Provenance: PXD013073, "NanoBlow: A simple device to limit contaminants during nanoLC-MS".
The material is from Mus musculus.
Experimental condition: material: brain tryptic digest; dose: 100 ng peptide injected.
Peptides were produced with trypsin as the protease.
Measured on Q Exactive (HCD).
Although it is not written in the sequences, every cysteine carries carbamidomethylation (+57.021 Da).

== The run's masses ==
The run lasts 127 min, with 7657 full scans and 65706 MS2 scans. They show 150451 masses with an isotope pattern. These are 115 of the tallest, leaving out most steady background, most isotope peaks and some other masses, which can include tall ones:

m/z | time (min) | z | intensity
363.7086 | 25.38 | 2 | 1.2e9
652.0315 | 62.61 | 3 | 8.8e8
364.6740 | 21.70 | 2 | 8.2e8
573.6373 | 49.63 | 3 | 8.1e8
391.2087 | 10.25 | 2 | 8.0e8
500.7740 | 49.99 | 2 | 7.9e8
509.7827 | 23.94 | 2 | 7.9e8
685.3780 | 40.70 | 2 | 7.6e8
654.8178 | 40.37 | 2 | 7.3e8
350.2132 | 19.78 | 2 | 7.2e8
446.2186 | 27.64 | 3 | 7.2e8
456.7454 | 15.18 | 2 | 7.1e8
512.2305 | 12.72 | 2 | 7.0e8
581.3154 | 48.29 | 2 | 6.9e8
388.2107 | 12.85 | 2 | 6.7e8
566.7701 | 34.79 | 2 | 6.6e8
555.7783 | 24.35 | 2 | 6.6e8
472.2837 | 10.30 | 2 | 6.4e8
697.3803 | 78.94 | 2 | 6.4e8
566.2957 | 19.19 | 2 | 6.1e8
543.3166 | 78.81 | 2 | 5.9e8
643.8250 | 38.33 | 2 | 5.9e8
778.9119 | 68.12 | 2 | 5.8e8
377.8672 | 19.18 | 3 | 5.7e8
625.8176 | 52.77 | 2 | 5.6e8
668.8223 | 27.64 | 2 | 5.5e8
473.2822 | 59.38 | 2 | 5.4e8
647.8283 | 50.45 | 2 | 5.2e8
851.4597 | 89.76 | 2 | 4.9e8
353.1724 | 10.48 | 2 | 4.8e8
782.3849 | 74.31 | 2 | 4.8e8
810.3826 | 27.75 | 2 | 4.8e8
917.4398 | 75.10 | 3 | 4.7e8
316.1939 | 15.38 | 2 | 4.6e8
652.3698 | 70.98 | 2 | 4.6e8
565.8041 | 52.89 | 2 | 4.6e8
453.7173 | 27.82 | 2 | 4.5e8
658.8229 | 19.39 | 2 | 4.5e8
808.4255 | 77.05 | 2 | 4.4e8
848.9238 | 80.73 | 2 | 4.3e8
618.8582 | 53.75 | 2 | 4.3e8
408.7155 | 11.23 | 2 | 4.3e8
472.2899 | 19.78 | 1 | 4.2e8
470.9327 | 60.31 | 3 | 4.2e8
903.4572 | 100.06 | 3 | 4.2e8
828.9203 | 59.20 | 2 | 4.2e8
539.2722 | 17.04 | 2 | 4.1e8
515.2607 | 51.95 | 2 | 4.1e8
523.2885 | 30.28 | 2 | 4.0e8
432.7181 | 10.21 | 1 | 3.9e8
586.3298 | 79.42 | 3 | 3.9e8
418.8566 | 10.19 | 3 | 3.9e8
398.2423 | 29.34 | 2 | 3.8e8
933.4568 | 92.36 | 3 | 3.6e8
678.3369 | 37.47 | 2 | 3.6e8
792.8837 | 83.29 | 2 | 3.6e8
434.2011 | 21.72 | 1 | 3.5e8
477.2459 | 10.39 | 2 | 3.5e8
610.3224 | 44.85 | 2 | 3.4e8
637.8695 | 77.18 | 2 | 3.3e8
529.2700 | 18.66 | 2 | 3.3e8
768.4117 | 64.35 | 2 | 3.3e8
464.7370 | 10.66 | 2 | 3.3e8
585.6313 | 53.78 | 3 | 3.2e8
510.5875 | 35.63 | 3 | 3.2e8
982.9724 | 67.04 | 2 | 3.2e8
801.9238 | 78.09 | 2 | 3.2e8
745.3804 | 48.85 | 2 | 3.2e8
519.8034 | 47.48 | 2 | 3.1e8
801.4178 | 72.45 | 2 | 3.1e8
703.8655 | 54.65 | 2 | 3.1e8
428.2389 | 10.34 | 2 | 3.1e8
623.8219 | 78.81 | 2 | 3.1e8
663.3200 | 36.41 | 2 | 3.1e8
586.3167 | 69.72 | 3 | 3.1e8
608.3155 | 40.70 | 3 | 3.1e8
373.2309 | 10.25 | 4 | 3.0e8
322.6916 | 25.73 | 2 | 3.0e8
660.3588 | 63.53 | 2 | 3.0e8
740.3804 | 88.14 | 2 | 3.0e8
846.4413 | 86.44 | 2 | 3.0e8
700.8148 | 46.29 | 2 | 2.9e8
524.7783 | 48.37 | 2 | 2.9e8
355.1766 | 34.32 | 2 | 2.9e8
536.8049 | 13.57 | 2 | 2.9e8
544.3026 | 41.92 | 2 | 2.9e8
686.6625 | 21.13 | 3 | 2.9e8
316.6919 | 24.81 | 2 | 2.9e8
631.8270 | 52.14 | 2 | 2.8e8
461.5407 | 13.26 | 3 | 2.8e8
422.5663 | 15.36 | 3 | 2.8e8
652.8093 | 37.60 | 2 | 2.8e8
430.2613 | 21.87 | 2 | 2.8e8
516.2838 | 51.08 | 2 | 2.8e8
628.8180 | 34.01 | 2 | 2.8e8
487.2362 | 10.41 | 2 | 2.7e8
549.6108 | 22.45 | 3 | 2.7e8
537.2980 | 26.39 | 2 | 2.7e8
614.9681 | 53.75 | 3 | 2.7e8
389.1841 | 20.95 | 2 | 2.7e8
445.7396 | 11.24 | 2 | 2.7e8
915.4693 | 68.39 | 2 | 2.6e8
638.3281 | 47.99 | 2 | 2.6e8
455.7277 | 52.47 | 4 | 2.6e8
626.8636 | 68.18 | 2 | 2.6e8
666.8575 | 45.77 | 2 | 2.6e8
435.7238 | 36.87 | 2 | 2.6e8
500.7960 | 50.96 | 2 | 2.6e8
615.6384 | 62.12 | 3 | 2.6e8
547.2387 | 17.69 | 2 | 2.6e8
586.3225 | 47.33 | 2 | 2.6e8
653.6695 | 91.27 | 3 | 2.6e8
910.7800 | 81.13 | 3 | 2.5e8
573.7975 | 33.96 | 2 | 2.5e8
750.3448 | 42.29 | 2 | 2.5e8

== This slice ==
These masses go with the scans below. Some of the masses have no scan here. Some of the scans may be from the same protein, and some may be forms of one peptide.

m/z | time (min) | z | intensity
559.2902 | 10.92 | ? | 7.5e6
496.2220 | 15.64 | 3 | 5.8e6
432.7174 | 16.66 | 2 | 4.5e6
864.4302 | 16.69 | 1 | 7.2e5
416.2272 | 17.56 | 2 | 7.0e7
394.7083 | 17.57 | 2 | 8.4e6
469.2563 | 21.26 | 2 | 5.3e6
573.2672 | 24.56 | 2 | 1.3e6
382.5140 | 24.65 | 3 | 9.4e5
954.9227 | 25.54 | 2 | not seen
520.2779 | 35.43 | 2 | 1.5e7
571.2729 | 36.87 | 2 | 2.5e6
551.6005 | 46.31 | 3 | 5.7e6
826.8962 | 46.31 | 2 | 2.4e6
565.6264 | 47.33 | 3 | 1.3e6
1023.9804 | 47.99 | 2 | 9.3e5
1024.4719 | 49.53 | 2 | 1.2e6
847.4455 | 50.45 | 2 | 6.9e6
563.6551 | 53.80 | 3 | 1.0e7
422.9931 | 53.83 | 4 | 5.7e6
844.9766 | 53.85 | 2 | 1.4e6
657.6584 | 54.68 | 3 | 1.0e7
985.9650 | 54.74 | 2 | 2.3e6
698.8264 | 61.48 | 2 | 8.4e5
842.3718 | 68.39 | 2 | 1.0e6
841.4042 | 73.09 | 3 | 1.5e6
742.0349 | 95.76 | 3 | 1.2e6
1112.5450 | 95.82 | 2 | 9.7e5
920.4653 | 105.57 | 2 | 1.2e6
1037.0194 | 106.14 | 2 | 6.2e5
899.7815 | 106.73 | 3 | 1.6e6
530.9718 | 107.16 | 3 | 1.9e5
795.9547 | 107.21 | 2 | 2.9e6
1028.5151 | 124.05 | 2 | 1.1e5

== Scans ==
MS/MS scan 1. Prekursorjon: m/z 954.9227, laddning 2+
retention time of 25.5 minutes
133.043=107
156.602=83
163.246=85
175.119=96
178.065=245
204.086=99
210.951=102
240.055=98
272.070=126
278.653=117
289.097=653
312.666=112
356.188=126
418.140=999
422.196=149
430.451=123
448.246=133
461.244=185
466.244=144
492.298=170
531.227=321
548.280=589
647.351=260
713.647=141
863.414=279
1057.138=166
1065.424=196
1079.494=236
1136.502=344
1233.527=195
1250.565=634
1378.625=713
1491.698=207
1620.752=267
Peak annotations:
mz,ion
175.119,y1
461.244,y4
548.280,y5
647.351,y6
863.414,y8
1079.494,y10
1136.502,y11
1250.565,y12
1378.625,y13
1491.698,y14
1620.752,y15
289.097,b2
418.140,b3
531.227,b4
1233.527,y12-NH3
272.070,b2-NH3
133.043,a1
Top hit: CQEIQNGSESEVSASQR 99%
Source protein: Protein SGT1 homolog (Sugt1, Q9CX34)

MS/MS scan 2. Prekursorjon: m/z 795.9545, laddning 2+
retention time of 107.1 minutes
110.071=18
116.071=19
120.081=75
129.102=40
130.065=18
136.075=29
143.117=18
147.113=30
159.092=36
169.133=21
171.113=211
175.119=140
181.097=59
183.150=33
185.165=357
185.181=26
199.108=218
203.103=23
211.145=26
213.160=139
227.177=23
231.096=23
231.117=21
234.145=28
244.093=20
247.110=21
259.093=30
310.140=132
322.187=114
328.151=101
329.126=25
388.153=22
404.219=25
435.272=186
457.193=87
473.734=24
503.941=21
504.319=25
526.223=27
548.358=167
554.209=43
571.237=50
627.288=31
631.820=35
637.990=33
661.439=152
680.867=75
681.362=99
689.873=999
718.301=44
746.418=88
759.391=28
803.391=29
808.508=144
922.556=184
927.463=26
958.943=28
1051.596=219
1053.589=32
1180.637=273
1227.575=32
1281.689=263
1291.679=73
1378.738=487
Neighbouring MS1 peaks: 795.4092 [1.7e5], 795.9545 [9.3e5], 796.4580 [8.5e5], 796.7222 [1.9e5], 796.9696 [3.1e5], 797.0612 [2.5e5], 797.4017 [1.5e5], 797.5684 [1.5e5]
Peak annotations:
mz,ion
175.119,y1
322.187,y2
435.272,y3
548.358,y4
661.439,y5
808.508,y6
922.556,y7
1051.596,y8
1180.637,y9
1281.689,y10
1378.738,y11
689.873,y11++
746.418,y12++
213.160,b2
680.867,y11-H2O++
681.362,y11-NH3++
185.165,a2
171.113,int. PT-CO
181.097,int. PT-H2O
183.150,int. LP-CO
199.108,int. PT
203.103,int. TE-CO
211.145,int. LP
227.177,int. LL
231.096,int. TE
244.093,int. EN
259.093,int. EE
310.140,int. PTE-H2O
328.151,int. PTE
457.193,int. PTEE
571.237,int. PTEEN
718.301,int. PTEENF
120.081,F immonium
Top hit: VLPTEENFLLLFR 99%
Source protein: Calbindin (Calb1, P12658)

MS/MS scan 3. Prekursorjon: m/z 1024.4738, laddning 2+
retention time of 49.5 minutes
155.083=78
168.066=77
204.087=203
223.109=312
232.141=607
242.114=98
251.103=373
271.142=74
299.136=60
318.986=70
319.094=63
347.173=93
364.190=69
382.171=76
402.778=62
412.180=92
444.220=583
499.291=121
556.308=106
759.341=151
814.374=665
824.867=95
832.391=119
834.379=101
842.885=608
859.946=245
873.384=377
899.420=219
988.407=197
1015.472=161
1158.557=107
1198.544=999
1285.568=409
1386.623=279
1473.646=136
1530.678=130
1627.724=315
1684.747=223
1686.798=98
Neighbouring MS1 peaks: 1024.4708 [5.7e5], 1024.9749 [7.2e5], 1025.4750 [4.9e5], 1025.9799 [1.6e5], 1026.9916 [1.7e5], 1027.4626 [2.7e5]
Peak annotations:
mz,ion
232.141,y2
347.173,y3
444.220,y4
759.341,y7
873.384,y8
988.407,y9
1198.544,y11
1285.568,y12
1386.623,y13
1473.646,y14
1530.678,y15
1627.724,y16
814.374,y16++
1684.747,y17
842.885,y17++
899.420,y18++
251.103,b2
364.190,b3
834.379,y17-NH3++
832.391,b9-H2O
223.109,a2
1015.472,p-H2O++
155.083,int. GP
242.114,int. PGS
299.136,int. GPGS
Top hit: SYLGPGSTSPLDNSNNPN(deam)GR 99%
Source protein: Sodium-dependent neutral amino acid transporter SLC6A17 (Slc6a17, Q8BJI1)

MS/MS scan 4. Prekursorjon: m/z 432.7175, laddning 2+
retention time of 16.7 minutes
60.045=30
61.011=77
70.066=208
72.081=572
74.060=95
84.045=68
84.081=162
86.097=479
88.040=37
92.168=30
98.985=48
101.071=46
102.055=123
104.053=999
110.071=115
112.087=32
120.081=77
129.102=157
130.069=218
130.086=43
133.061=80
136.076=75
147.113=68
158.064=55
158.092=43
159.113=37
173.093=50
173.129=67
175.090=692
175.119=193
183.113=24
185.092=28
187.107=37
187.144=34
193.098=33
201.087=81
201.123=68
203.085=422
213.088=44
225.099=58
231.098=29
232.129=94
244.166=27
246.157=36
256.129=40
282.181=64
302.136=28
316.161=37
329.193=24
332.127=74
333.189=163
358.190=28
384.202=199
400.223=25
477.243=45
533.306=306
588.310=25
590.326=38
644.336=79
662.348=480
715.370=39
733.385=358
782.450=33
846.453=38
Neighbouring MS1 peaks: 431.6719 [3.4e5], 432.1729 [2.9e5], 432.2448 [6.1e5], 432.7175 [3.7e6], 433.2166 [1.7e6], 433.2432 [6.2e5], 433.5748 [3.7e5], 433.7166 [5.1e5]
Peak annotations:
mz,ion
175.119,y1
246.157,y2
333.189,y3
533.306,y5
662.348,y6
733.385,y7
203.085,b2
332.127,b3
158.092,y1-NH3
316.161,y3-NH3
644.336,y6-H2O
715.370,y7-H2O
358.190,y7-H2O++
175.090,a2
159.113,int. VS-CO
173.093,int. AE-CO
173.129,int. TV-CO
183.113,int. TV-H2O
187.107,int. VS
201.087,int. AE
201.123,int. TV
213.088,int. ET-H2O
231.098,int. ET
302.136,int. AET
60.045,S immonium
72.081,V immonium
74.060,T immonium
84.045,E-H2O immonium
102.055,E immonium
104.053,M immonium
112.087,R-NH3 immonium
Top hit: MAETVSAR 99%
Source protein: G protein-regulated inducer of neurite outgrowth 1 (Gprin1, Q3UNH4)

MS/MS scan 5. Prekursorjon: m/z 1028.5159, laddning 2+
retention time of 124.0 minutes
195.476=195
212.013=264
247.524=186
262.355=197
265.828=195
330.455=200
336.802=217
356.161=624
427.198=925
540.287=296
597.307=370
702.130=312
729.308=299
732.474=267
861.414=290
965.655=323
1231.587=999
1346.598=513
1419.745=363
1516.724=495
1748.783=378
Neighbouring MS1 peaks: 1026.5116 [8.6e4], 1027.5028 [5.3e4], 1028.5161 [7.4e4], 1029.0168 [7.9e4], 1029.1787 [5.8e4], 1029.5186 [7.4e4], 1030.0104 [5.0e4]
Peak annotations:
mz,ion
861.414,y7
1231.587,y10
1346.598,y11
1516.724,y13
356.161,b3
427.198,b4
540.287,b5
597.307,b6
Top hit: (pyro)-QFPALGLDPCLLEDELDK 90%
Source protein: Sodium-dependent neutral amino acid transporter SLC6A17 (Slc6a17, Q8BJI1)

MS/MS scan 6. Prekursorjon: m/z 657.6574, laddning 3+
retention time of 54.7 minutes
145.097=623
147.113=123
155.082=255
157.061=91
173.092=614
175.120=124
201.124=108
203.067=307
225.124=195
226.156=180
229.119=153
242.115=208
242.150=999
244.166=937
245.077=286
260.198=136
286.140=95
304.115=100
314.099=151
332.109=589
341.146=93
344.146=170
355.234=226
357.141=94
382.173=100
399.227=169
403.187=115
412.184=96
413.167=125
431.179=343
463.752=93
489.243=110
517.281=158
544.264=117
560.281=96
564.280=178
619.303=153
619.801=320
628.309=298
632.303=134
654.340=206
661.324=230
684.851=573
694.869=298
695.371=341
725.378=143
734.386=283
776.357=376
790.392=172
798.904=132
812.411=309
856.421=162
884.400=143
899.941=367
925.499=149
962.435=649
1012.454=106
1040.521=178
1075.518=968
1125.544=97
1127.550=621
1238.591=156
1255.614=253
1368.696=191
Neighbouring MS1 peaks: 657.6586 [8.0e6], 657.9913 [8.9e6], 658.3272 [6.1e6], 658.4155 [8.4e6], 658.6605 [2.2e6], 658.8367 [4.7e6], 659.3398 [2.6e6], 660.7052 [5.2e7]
Peak annotations:
mz,ion
147.113,y1
244.166,y2
517.281,y4
654.340,y5
725.378,y6
812.411,y7
925.499,y8
1040.521,y9
1127.550,y10
564.280,y10++
1255.614,y11
628.309,y11++
1368.696,y12
684.851,y12++
734.386,y13++
798.904,y14++
856.421,y15++
899.941,y16++
173.092,b2
226.156,y2-H2O
1238.591,y11-NH3
619.303,y11-H2O++
619.801,y11-NH3++
790.392,y14-NH3++
155.082,b2-H2O
242.115,b3-H2O
357.141,b4-H2O
145.097,a2
201.124,int. LS
203.067,int. SD
229.119,int. EV
242.150,int. LQ
245.077,int. DE
304.115,int. TSD
314.099,int. SDE-H2O
332.109,int. SDE
344.146,int. DEV
431.179,int. SDEV
Top hit: ATSDEVLQSDLSAHCIPK 99%
Source protein: Protein phosphatase 1E (Ppm1e, Q80TL0)

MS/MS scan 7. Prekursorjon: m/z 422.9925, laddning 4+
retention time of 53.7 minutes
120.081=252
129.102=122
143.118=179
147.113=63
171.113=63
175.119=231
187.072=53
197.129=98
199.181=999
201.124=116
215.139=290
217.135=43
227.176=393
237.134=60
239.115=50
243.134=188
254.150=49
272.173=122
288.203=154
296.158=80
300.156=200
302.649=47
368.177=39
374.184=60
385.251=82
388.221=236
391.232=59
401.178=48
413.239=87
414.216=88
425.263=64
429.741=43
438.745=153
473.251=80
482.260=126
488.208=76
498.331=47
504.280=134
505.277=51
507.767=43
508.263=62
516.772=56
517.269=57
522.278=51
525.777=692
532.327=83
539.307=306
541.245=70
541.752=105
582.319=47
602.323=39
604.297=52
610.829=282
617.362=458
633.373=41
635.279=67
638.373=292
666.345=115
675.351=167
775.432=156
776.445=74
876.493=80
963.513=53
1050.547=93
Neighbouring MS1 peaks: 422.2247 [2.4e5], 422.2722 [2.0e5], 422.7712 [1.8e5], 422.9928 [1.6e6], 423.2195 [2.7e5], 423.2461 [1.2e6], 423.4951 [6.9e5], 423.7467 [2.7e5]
Peak annotations:
mz,ion
175.119,y1
288.203,y2
425.263,y3
539.307,y4
638.373,y5
775.432,y6
388.221,y6++
438.745,y7++
963.513,y8
482.260,y8++
1050.547,y9
525.777,y9++
582.319,y10++
610.829,y11++
675.351,y12++
227.176,b2
522.278,y4-NH3
429.741,y7-H2O++
473.251,y8-H2O++
516.772,y9-H2O++
666.345,y12-H2O++
199.181,a2
143.118,int. GI-CO
171.113,int. GI
187.072,int. EG
201.124,int. IS
215.139,int. LE-CO
237.134,int. HV
239.115,int. TH
243.134,int. LE
300.156,int. LEG
413.239,int. LLEG
517.269,y9-H2O++ M+1
Top hit: LLLEGISSTHVNHLR 99%
Source protein: Endophilin-B2 (Sh3glb2, Q8R3V5)

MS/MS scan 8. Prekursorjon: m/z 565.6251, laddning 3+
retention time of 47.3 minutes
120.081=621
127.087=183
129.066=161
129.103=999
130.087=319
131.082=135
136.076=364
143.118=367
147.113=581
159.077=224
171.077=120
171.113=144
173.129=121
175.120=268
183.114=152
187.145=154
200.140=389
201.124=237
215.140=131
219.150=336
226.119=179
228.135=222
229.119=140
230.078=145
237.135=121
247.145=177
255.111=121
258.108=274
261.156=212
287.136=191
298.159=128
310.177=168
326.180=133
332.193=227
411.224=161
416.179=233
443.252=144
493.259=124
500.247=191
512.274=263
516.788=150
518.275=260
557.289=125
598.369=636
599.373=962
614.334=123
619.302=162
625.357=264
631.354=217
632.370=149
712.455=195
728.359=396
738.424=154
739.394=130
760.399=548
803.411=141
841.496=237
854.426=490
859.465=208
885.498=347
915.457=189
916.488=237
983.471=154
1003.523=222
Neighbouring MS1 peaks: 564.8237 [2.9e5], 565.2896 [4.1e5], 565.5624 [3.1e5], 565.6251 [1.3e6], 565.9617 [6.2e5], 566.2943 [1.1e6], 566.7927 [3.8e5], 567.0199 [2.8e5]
Peak annotations:
mz,ion
147.113,y1
310.177,y2
411.224,y3
512.274,y4
625.357,y5
739.394,y6
854.426,y7
500.247,b4
728.359,b6
129.103,y1-H2O
130.087,y1-NH3
226.119,b2-NH3
136.076,Y immonium
Top hit: NKQELDIN(deam)NITTYK 90% or NKQELDINN(deam)ITTYK 10%
Source protein: Calbindin (Calb1, P12658)

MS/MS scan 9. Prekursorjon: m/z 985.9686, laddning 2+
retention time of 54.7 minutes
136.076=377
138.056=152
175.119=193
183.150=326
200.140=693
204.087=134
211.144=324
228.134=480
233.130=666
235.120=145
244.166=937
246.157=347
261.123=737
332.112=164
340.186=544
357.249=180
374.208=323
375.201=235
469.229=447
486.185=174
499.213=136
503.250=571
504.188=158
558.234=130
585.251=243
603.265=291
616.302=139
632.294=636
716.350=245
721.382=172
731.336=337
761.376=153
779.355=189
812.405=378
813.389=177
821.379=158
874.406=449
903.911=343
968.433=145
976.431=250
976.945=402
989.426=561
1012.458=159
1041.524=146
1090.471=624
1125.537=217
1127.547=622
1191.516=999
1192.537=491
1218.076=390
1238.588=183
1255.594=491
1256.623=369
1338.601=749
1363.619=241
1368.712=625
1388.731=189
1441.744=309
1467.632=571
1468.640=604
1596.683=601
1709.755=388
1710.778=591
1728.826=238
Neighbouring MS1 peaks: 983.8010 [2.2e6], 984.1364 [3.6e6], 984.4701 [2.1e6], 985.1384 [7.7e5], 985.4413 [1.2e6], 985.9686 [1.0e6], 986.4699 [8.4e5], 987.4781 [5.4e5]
Same neutral mass as scan 6, in a different charge state and at about the same time. Shared peaks include that scan's y2, y7, y10, y11 and y12.
Peak annotations:
mz,ion
244.166,y2
357.249,y3
812.405,y7
1127.547,y10
1255.594,y11
1368.712,y12
504.188,b5
603.265,b6
716.350,b7
1238.588,y11-NH3
486.185,b5-H2O
585.251,b6-H2O
1596.683,b15-H2O
1709.755,b16-H2O
1710.778,b16-NH3
903.911,b17-H2O++
Top hit: ATSDEVLQSDLSAHCIPK 90%
Source protein: Protein phosphatase 1E (Ppm1e, Q80TL0)
Likely interfering peptide: YPLEEFTTDNQQEEAR [z=2] - y1 175.119, y2 246.157, b2 261.123, b3 374.208, y3 375.201, b4 503.250, b5 632.294, b6 779.355, y8 989.426, y9 1090.471, y10 1191.516, y12 1467.632

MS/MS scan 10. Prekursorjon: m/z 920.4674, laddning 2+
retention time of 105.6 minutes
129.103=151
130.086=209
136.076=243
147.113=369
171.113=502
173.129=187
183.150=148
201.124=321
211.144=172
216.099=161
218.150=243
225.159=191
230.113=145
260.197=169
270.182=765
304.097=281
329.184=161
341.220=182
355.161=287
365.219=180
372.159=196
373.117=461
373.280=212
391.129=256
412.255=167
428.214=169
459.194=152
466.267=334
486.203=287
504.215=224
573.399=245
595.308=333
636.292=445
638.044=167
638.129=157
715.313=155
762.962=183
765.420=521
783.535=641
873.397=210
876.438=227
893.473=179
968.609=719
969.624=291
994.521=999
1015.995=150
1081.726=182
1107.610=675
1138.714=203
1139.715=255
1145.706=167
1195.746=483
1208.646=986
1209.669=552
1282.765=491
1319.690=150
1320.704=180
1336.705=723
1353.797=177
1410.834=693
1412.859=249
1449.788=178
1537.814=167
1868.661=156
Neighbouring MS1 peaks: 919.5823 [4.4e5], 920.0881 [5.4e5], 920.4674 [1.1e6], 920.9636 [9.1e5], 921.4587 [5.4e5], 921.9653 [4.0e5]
Peak annotations:
mz,ion
147.113,y1
218.150,y2
365.219,y3
466.267,y4
595.308,y5
765.420,y7
893.473,y8
994.521,y9
1107.610,y10
1208.646,y11
1336.705,y12
1449.788,y13
304.097,b3
391.129,b4
504.215,b5
129.103,y1-H2O
130.086,y1-NH3
201.124,y2-NH3
876.438,y8-NH3
1319.690,y12-NH3
373.117,b4-H2O
486.203,b5-H2O
715.313,b7-H2O
171.113,int. GL
230.113,int. QT
329.184,int. SLQ
428.214,int. QGLE
1320.704,y12-NH3 M+1
Top hit: DGMSLQTLTQGLETFAK 99%
Source protein: Magnesium-dependent phosphatase 1 (Mdp1, Q9D967)

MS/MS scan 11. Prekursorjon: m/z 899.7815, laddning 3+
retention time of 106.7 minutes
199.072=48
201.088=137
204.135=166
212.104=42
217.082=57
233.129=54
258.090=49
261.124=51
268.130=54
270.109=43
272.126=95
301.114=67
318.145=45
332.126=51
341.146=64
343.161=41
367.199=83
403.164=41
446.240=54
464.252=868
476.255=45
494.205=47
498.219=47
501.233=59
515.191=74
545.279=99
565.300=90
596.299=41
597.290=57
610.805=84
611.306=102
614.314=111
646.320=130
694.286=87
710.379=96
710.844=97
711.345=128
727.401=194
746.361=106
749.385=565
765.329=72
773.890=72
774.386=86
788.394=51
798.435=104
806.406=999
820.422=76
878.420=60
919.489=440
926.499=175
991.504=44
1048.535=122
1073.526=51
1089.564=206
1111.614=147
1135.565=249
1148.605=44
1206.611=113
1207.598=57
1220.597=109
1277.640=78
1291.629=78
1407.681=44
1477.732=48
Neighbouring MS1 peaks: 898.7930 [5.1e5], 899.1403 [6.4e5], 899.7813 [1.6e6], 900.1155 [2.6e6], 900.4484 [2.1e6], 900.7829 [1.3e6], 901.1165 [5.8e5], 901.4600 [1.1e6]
Peak annotations:
mz,ion
204.135,y2
367.199,y3
464.252,y4
565.300,y5
749.385,y7
806.406,y8
919.489,y9
1048.535,y10
1135.565,y11
1206.611,y12
1277.640,y13
1477.732,y15
501.233,b5
614.314,b6
727.401,b7
798.435,b8
926.499,b9
1089.564,b10
1220.597,b11
1291.629,b12
446.240,y4-H2O
788.394,y8-H2O
596.299,b6-H2O
597.290,b6-NH3
710.379,b7-NH3
199.072,int. SE-H2O
201.088,int. AE
217.082,int. SE
233.129,int. PY-CO
261.124,int. PY
272.126,int. AEA
301.114,int. NGE
318.145,int. PYG
332.126,int. MAE
343.161,int. AEAA
403.164,int. MAEA
476.255,int. LAQY
494.205,int. AQYM
Top hit: VTNGELLAQYMAEAASELGPSTPYGK 99%
Source protein: Endophilin-B2 (Sh3glb2, Q8R3V5)

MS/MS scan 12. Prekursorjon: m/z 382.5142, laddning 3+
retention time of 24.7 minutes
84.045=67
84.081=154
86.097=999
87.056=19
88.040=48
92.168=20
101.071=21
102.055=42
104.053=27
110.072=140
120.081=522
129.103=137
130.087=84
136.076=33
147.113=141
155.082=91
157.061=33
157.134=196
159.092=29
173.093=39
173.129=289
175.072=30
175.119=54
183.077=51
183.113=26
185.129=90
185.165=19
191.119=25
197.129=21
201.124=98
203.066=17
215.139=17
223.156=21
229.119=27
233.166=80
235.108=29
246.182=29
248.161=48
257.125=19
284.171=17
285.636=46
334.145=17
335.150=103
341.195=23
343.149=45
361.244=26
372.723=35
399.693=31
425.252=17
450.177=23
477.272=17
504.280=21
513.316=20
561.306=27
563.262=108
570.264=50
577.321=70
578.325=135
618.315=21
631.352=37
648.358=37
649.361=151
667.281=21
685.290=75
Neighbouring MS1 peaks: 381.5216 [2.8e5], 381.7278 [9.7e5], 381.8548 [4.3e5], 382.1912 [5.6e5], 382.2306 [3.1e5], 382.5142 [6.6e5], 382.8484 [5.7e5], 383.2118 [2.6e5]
Peak annotations:
mz,ion
147.113,y1
284.171,y2
341.195,y3
257.125,y5++
570.264,y6
285.636,y6++
685.290,y7
343.149,y7++
399.693,y8++
129.103,y1-H2O
130.087,y1-NH3
667.281,y7-H2O
334.145,y7-H2O++
183.077,b2-H2O
102.055,a1
173.093,a2
201.124,int. LN(deam)-CO
229.119,int. LN(deam)
84.045,E-H2O immonium
84.081,K-NH3 immonium
86.097,L/I immonium
88.040,D immonium
110.072,H immonium
120.081,F immonium
Top hit: EAFLN(deam)GGDGHK 99%
Source protein: Cell adhesion molecule 4 (Cadm4, Q8R464)

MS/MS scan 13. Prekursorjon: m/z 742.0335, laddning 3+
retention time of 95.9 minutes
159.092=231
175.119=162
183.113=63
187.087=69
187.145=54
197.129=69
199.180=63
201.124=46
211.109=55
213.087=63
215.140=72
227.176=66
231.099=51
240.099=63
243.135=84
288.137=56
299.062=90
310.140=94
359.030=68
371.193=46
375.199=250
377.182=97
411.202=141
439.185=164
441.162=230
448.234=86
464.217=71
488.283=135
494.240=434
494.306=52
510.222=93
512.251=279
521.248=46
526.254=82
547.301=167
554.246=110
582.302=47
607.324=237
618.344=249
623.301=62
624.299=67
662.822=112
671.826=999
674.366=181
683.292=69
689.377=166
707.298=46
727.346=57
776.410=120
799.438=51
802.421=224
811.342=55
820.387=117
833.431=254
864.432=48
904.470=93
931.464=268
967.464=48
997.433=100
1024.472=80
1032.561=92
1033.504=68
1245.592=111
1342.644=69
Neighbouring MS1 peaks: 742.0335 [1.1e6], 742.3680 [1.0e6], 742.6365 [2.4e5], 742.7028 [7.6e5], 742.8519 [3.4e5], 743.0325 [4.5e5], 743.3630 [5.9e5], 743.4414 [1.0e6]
Peak annotations:
mz,ion
175.119,y1
448.234,y3
547.301,y4
618.344,y5
689.377,y6
776.410,y7
833.431,y8
904.470,y9
1033.504,y10
1245.592,y12
623.301,y12++
1342.644,y13
671.826,y13++
411.202,b3
512.251,b4
662.822,y13-H2O++
727.346,y14-NH3++
494.240,b4-H2O
607.324,b5-H2O
864.432,b7-H2O
197.129,a2
187.145,int. TL-CO
213.087,int. PD
215.140,int. TL
243.135,int. LE
288.137,int. WT
310.140,int. PPD
371.193,int. LEQ
439.185,int. PPDE
510.222,int. PPDEA
159.092,W immonium
Top hit: (pyro)-QIWTLEQPPDEAGSAAVCLR 99%
Source protein: Fascin (Fscn1, Q61553)

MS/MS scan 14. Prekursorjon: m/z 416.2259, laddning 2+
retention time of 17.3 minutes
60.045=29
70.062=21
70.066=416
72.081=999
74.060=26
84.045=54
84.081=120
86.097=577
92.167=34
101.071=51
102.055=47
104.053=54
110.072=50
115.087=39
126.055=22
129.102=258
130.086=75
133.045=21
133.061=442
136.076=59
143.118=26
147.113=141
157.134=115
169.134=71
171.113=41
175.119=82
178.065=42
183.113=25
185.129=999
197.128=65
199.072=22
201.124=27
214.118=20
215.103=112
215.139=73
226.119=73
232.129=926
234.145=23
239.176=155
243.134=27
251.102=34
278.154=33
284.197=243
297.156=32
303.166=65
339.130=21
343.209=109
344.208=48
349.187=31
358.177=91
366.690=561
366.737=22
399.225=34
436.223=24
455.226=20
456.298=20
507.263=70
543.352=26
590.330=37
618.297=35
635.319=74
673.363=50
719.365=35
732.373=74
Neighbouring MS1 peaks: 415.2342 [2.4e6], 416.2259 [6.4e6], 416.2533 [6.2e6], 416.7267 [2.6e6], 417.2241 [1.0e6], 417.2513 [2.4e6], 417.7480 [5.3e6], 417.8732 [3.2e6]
Peak annotations:
mz,ion
147.113,y1
278.154,y2
436.223,y4
507.263,y5
635.319,y6
732.373,y7
366.690,y7++
197.128,b2
129.102,y1-H2O
130.086,y1-NH3
618.297,y6-NH3
358.177,y7-NH3++
169.134,a2
297.156,int. PQA
455.226,int. PQASA
60.045,S immonium
70.066,P immonium
72.081,V immonium
84.045,Q-NH3 immonium
84.081,K-NH3 immonium
101.071,Q immonium
104.053,M immonium
Top hit: VPQASAMK 99%
Source protein: Putative adenosylhomocysteinase 3 (Ahcyl2, Q68FL4)

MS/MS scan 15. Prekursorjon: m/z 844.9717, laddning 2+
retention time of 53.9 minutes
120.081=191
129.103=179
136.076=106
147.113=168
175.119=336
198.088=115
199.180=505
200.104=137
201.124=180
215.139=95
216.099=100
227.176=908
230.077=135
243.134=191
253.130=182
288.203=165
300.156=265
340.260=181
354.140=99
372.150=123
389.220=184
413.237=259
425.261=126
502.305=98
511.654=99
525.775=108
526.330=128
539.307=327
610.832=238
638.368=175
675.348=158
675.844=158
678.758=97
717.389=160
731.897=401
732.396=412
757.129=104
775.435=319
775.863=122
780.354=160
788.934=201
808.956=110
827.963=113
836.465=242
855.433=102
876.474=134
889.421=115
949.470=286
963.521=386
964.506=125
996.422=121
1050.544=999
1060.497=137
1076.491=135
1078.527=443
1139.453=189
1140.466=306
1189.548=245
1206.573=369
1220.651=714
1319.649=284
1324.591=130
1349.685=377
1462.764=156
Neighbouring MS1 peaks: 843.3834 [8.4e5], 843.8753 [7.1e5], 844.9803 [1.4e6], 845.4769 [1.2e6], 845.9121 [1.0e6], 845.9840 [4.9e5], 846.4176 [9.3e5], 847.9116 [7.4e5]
The same neutral mass as scan 7, at another charge and at about the same time. Recurring here: scan 7's y4, y5, y6, y8, y9, y9++, y11++ and y12++.
Peak annotations:
mz,ion
175.119,y1
288.203,y2
425.261,y3
539.307,y4
638.368,y5
775.435,y6
876.474,y7
963.521,y8
1050.544,y9
525.775,y9++
1220.651,y11
610.832,y11++
1349.685,y12
675.348,y12++
1462.764,y13
731.897,y13++
227.176,b2
340.260,b3
526.330,b5
199.180,a2
836.465,p-NH3++
201.124,int. IS
215.139,int. LE-CO
243.134,int. LE
300.156,int. LEG
413.237,int. LLEG
675.844,y12++ M+1
732.396,y13++ M+1
Top hit: LLLEGISSTHVNHLR 90%
Source protein: Endophilin-B2 (Sh3glb2, Q8R3V5)

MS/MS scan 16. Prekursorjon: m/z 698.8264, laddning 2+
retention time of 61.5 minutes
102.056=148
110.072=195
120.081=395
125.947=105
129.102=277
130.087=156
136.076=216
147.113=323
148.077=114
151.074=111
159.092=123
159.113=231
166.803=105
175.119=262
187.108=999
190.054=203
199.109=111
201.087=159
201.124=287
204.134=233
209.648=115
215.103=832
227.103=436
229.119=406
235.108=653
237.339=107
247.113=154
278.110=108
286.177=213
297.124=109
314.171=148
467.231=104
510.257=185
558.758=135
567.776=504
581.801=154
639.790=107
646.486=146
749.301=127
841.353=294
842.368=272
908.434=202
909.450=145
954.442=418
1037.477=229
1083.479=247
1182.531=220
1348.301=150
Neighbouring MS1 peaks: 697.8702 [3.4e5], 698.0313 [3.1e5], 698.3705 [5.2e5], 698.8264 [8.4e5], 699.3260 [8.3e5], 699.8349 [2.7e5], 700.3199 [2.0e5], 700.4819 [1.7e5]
Peak annotations:
mz,ion
147.113,y1
510.257,y4
841.353,y7
954.442,y8
1083.479,y9
1182.531,y10
215.103,b2
314.171,b3
129.102,y1-H2O
130.087,y1-NH3
187.108,a2
286.177,a3
102.056,E immonium
120.081,F immonium
Top hit: DVVELTDDTFDK 99%
Source protein: Protein disulfide-isomerase A6 (Pdia6, Q922R8)

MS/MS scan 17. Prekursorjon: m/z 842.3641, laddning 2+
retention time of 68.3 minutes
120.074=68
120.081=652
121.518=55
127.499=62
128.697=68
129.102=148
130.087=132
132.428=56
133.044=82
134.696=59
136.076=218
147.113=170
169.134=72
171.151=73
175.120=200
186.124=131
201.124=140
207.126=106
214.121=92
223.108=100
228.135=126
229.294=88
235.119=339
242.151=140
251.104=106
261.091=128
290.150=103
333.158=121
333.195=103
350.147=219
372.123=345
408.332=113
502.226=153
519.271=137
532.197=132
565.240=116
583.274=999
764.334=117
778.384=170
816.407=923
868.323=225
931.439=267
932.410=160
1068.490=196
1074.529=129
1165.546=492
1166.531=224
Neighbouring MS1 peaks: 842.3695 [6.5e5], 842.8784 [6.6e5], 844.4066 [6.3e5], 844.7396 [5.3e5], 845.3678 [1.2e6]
Peak annotations:
mz,ion
175.120,y1
519.271,y4
816.407,y7
931.439,y8
1068.490,y9
1165.546,y10
583.274,y10++
372.123,b3
868.323,b7
207.126,int. PH-CO
235.119,int. PH
261.091,int. EM
350.147,int. PHD
120.081,F immonium
133.044,C(cam) immonium
Top hit: (pyro)-QEMFPHDPAEALCR 99%
Source protein: Protein phosphatase 1E (Ppm1e, Q80TL0)

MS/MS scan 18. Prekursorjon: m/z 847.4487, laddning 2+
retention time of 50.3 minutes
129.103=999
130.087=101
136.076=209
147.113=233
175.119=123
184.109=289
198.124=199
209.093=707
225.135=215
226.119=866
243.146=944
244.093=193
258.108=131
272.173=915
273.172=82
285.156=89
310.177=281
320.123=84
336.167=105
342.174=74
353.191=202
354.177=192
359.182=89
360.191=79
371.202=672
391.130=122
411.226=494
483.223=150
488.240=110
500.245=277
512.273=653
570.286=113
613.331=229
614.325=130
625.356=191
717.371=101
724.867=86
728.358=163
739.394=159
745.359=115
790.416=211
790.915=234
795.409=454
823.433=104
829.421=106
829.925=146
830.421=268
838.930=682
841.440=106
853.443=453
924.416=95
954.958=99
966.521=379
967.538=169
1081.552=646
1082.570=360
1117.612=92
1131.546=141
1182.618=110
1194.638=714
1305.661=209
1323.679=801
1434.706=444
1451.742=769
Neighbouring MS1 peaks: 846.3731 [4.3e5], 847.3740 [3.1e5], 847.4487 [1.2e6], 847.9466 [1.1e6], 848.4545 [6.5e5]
Compared with scan 8, this peptide measures about 0.97 Da lighter. Shared peaks include scan 8's b4, b6, y1, y2, y3, y4, y5 and y6. Moved by the same mass: that scan's y7 to 853.443.
Peak annotations:
mz,ion
147.113,y1
310.177,y2
411.226,y3
512.273,y4
625.356,y5
739.394,y6
853.443,y7
966.521,y8
1081.552,y9
1194.638,y10
1323.679,y11
1451.742,y12
790.416,y13++
243.146,b2
371.202,b3
500.245,b4
613.331,b5
728.358,b6
841.440,b7
1182.618,b10
129.103,y1-H2O
130.087,y1-NH3
1305.661,y11-H2O
1434.706,y12-NH3
717.371,y12-H2O++
225.135,b2-H2O
226.119,b2-NH3
353.191,b3-H2O
354.177,b3-NH3
483.223,b4-NH3
823.433,b7-H2O
838.930,p-NH3++
258.108,int. QE
136.076,Y immonium
790.915,y13++ M+1
Top hit: NKQELDINNITTYK 99%
Source protein: Calbindin (Calb1, P12658)

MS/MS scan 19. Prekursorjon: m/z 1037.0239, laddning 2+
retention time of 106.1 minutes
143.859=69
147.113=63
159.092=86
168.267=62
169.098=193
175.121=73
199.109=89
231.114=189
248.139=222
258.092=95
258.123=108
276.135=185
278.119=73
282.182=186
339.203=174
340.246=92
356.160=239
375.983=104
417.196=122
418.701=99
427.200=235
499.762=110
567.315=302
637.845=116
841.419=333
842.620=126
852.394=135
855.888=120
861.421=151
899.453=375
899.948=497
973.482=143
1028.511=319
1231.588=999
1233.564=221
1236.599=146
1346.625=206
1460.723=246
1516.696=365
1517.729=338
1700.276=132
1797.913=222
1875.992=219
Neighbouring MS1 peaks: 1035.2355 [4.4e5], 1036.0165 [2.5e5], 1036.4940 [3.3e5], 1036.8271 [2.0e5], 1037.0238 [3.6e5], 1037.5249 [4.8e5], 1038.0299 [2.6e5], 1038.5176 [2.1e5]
Compared with scan 5, the neutral mass is about 17.02 Da heavier. Shared peaks include scan 5's y7, y10 and y11.
Peak annotations:
mz,ion
147.113,y1
861.421,y7
1231.588,y10
1346.625,y11
1797.913,y16
899.453,y16++
276.135,b2
258.123,b2-H2O
356.160,b3-NH3
427.200,b4-NH3
248.139,a2
1028.511,p-NH3++
169.098,int. PA
258.092,int. PC
282.182,int. PAL
339.203,int. PALG
567.315,int. PALGLD
899.948,y16++ M+1
Top hit: QFPALGLDPCLLEDELDK 90%
Source protein: Sodium-dependent neutral amino acid transporter SLC6A17 (Slc6a17, Q8BJI1)

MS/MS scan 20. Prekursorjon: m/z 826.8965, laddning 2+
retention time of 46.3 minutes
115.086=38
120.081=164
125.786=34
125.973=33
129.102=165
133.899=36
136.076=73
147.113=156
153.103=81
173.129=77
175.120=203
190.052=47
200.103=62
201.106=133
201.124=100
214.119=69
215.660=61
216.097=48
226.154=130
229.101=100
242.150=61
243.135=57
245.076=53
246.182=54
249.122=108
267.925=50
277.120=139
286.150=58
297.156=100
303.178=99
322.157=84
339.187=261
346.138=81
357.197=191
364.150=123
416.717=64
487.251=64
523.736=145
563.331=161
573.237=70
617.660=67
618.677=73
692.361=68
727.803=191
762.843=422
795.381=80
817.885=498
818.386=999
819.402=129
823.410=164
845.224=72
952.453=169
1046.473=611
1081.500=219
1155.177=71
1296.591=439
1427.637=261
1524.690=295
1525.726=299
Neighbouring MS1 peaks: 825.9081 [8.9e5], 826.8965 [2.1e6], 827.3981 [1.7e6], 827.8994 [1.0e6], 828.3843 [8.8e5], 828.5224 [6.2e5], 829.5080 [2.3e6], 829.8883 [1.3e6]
Peak annotations:
mz,ion
175.120,y1
303.178,y2
563.331,y4
692.361,y5
823.410,y6
952.453,y7
1081.500,y8
1296.591,y10
1427.637,y11
1524.690,y12
762.843,y12++
226.154,b2
357.197,b3
286.150,y2-NH3
339.187,b3-H2O
817.885,p-H2O++
818.386,p-NH3++
201.106,int. PM-CO
216.097,int. SQ
229.101,int. PM
242.150,int. IQ
249.122,int. EF-CO
277.120,int. EF
573.237,int. PMSQE
120.081,F immonium
Top hit: KPMSQEEMEFIQR 99%
Source protein: Alpha-ketoglutarate dehydrogenase component 4 (Kgd4, Q9CQX8)

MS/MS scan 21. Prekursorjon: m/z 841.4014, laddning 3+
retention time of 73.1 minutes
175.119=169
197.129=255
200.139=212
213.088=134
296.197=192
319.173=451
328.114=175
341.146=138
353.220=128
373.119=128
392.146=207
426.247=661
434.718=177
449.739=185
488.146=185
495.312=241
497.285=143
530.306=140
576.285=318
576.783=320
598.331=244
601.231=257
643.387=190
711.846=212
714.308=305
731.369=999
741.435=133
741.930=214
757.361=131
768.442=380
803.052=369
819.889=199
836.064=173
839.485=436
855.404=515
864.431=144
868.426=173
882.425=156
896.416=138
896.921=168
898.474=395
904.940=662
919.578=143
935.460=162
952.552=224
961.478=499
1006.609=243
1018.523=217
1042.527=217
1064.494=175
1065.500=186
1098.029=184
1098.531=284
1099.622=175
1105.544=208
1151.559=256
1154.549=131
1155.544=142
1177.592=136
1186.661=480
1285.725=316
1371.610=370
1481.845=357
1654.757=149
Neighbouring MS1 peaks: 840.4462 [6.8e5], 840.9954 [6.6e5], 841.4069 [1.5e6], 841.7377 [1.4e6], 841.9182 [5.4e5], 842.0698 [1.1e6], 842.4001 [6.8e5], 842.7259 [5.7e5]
Peak annotations:
mz,ion
175.119,y1
319.173,y3
731.369,y7
868.426,y8
434.718,y8++
1151.559,y10
576.285,y10++
711.846,y12++
819.889,y14++
855.404,y15++
904.940,y16++
961.478,y17++
1098.029,y19++
1155.544,y20++
803.052,y21+++
213.088,b2
328.114,b3
488.146,b4
601.231,b5
714.308,b6
1371.610,b12
1654.757,b14
896.416,b15++
373.119,int. PDC
576.783,y10++ M+1
896.921,b15++ M+1
1098.531,y19++ M+1
Top hit: DPDCLLVATDRDPWHPLSDGSR 99%
Source protein: Chronophin (Pdxp, P60487)
Likely interfering peptide: AKPVVSFIAGITAPPGR [z=2] - b2 200.139, y4 426.247, y5 497.285, y6 598.331, y8 768.442, y11 1099.622, y12 1186.661, y13 1285.725, y15 1481.845

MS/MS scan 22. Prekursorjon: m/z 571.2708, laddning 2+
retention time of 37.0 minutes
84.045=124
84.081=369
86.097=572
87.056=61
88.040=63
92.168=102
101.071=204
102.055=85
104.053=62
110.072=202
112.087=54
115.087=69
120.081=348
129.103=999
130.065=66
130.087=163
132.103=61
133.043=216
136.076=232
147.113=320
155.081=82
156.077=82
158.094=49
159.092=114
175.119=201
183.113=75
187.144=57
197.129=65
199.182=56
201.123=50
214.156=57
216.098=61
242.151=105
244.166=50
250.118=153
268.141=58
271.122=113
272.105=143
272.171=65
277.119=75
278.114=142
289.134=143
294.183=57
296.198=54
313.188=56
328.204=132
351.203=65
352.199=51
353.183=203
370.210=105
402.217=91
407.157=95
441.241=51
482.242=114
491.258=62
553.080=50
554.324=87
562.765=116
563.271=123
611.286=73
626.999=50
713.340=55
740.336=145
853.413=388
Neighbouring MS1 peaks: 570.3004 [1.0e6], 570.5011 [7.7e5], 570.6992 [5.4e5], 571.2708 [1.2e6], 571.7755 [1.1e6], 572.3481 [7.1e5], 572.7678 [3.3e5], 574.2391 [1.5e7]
Peak annotations:
mz,ion
147.113,y1
294.183,y2
351.203,y3
482.242,y4
611.286,y5
740.336,y6
853.413,y7
491.258,y8++
289.134,b2
402.217,b3
129.103,y1-H2O
130.087,y1-NH3
271.122,b2-H2O
272.105,b2-NH3
133.043,a1
562.765,p-NH3++
84.045,E-H2O immonium
84.081,K-NH3 immonium
86.097,L/I immonium
102.055,E immonium
104.053,M immonium
120.081,F immonium
563.271,p-NH3++ M+1
Top hit: CKLEEMGFK 99%
Source protein: Septin-11 (Septin11, Q8C1B7) (or a close relative)

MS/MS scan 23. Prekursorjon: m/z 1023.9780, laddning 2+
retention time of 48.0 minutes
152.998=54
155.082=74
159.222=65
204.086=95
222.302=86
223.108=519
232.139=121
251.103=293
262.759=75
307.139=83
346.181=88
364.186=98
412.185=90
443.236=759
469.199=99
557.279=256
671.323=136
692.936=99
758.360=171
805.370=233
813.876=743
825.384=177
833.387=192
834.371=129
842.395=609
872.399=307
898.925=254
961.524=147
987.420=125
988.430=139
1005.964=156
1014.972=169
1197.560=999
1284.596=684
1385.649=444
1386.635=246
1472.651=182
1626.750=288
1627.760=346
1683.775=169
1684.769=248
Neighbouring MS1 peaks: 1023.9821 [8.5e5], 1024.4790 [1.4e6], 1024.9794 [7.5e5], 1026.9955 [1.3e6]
Compared with scan 3, the neutral mass is about 0.99 Da lighter. Recurring here: scan 3's b2, b3 and y2. Shifted by that mass: scan 3's y3 to 346.181, y4 to 443.236, y7 to 758.360, y8 to 872.399, y9 to 987.420.
Peak annotations:
mz,ion
232.139,y2
346.181,y3
443.236,y4
557.279,y5
671.323,y6
758.360,y7
872.399,y8
987.420,y9
1197.560,y11
1284.596,y12
1385.649,y13
1472.651,y14
1626.750,y16
813.876,y16++
1683.775,y17
842.395,y17++
898.925,y18++
251.103,b2
364.186,b3
805.370,y16-NH3++
833.387,y17-H2O++
1684.769,b17-NH3
223.108,a2
1014.972,p-H2O++
155.082,int. GP
988.430,y9 M+1
1627.760,y16 M+1
Top hit: SYLGPGSTSPLDNSNNPNGR 99%
Source protein: Sodium-dependent neutral amino acid transporter SLC6A17 (Slc6a17, Q8BJI1)

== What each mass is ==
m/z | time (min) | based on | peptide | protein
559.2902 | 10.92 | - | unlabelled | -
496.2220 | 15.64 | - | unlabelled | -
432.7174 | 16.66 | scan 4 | MAETVSAR | Gprin1
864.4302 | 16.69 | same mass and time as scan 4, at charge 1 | MAETVSAR | Gprin1
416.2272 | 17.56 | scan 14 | VPQASAMK | Ahcyl2
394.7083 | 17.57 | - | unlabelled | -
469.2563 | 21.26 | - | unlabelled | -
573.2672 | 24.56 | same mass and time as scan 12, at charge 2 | EAFLN(deam)GGDGHK | Cadm4
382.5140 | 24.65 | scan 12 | EAFLN(deam)GGDGHK | Cadm4
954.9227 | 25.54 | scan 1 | CQEIQNGSESEVSASQR | Sugt1
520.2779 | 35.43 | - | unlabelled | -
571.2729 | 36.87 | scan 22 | CKLEEMGFK | Septin11 (or a close relative)
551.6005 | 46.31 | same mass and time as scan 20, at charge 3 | KPMSQEEMEFIQR | Kgd4
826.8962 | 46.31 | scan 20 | KPMSQEEMEFIQR | Kgd4
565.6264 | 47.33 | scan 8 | NKQELDIN(deam)NITTYK (site uncertain) | Calb1
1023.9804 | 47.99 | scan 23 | SYLGPGSTSPLDNSNNPNGR | Slc6a17
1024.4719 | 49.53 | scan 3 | SYLGPGSTSPLDNSNNPN(deam)GR | Slc6a17
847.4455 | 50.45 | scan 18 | NKQELDINNITTYK | Calb1
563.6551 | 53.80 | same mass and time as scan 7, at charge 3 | LLLEGISSTHVNHLR | Sh3glb2
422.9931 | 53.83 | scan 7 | LLLEGISSTHVNHLR | Sh3glb2
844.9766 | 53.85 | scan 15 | LLLEGISSTHVNHLR | Sh3glb2
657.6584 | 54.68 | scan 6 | ATSDEVLQSDLSAHCIPK | Ppm1e
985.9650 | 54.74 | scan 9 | ATSDEVLQSDLSAHCIPK | Ppm1e
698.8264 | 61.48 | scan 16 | DVVELTDDTFDK | Pdia6
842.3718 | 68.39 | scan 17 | (pyro)-QEMFPHDPAEALCR | Ppm1e
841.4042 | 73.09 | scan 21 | DPDCLLVATDRDPWHPLSDGSR | Pdxp
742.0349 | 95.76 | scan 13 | (pyro)-QIWTLEQPPDEAGSAAVCLR | Fscn1
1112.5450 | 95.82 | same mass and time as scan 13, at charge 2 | (pyro)-QIWTLEQPPDEAGSAAVCLR | Fscn1
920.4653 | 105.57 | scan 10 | DGMSLQTLTQGLETFAK | Mdp1
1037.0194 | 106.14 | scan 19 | QFPALGLDPCLLEDELDK | Slc6a17
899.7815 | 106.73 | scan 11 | VTNGELLAQYMAEAASELGPSTPYGK | Sh3glb2
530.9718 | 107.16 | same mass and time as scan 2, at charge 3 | VLPTEENFLLLFR | Calb1
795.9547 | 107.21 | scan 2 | VLPTEENFLLLFR | Calb1
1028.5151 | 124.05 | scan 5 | (pyro)-QFPALGLDPCLLEDELDK | Slc6a17

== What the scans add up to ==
- Scans 2, 8 and 18: 2 peptides of Calbindin (Calb1, P12658). These scans cover residues 81-93 and 222-235 of its 261 residues.
- Scans 3, 5, 19 and 23: 2 peptides of Sodium-dependent neutral amino acid transporter SLC6A17 (Slc6a17, Q8BJI1). These scans cover residues 416-433 and 693-712 of its 727 residues.
- Scans 6, 9 and 17: 2 peptides of Protein phosphatase 1E (Ppm1e, Q80TL0). These scans cover residues 165-182 and 292-305 of its 749 residues.
- Scans 7, 11 and 15: 2 peptides of Endophilin-B2 (Sh3glb2, Q8R3V5). These scans cover residues 88-113 and 237-251 of its 400 residues.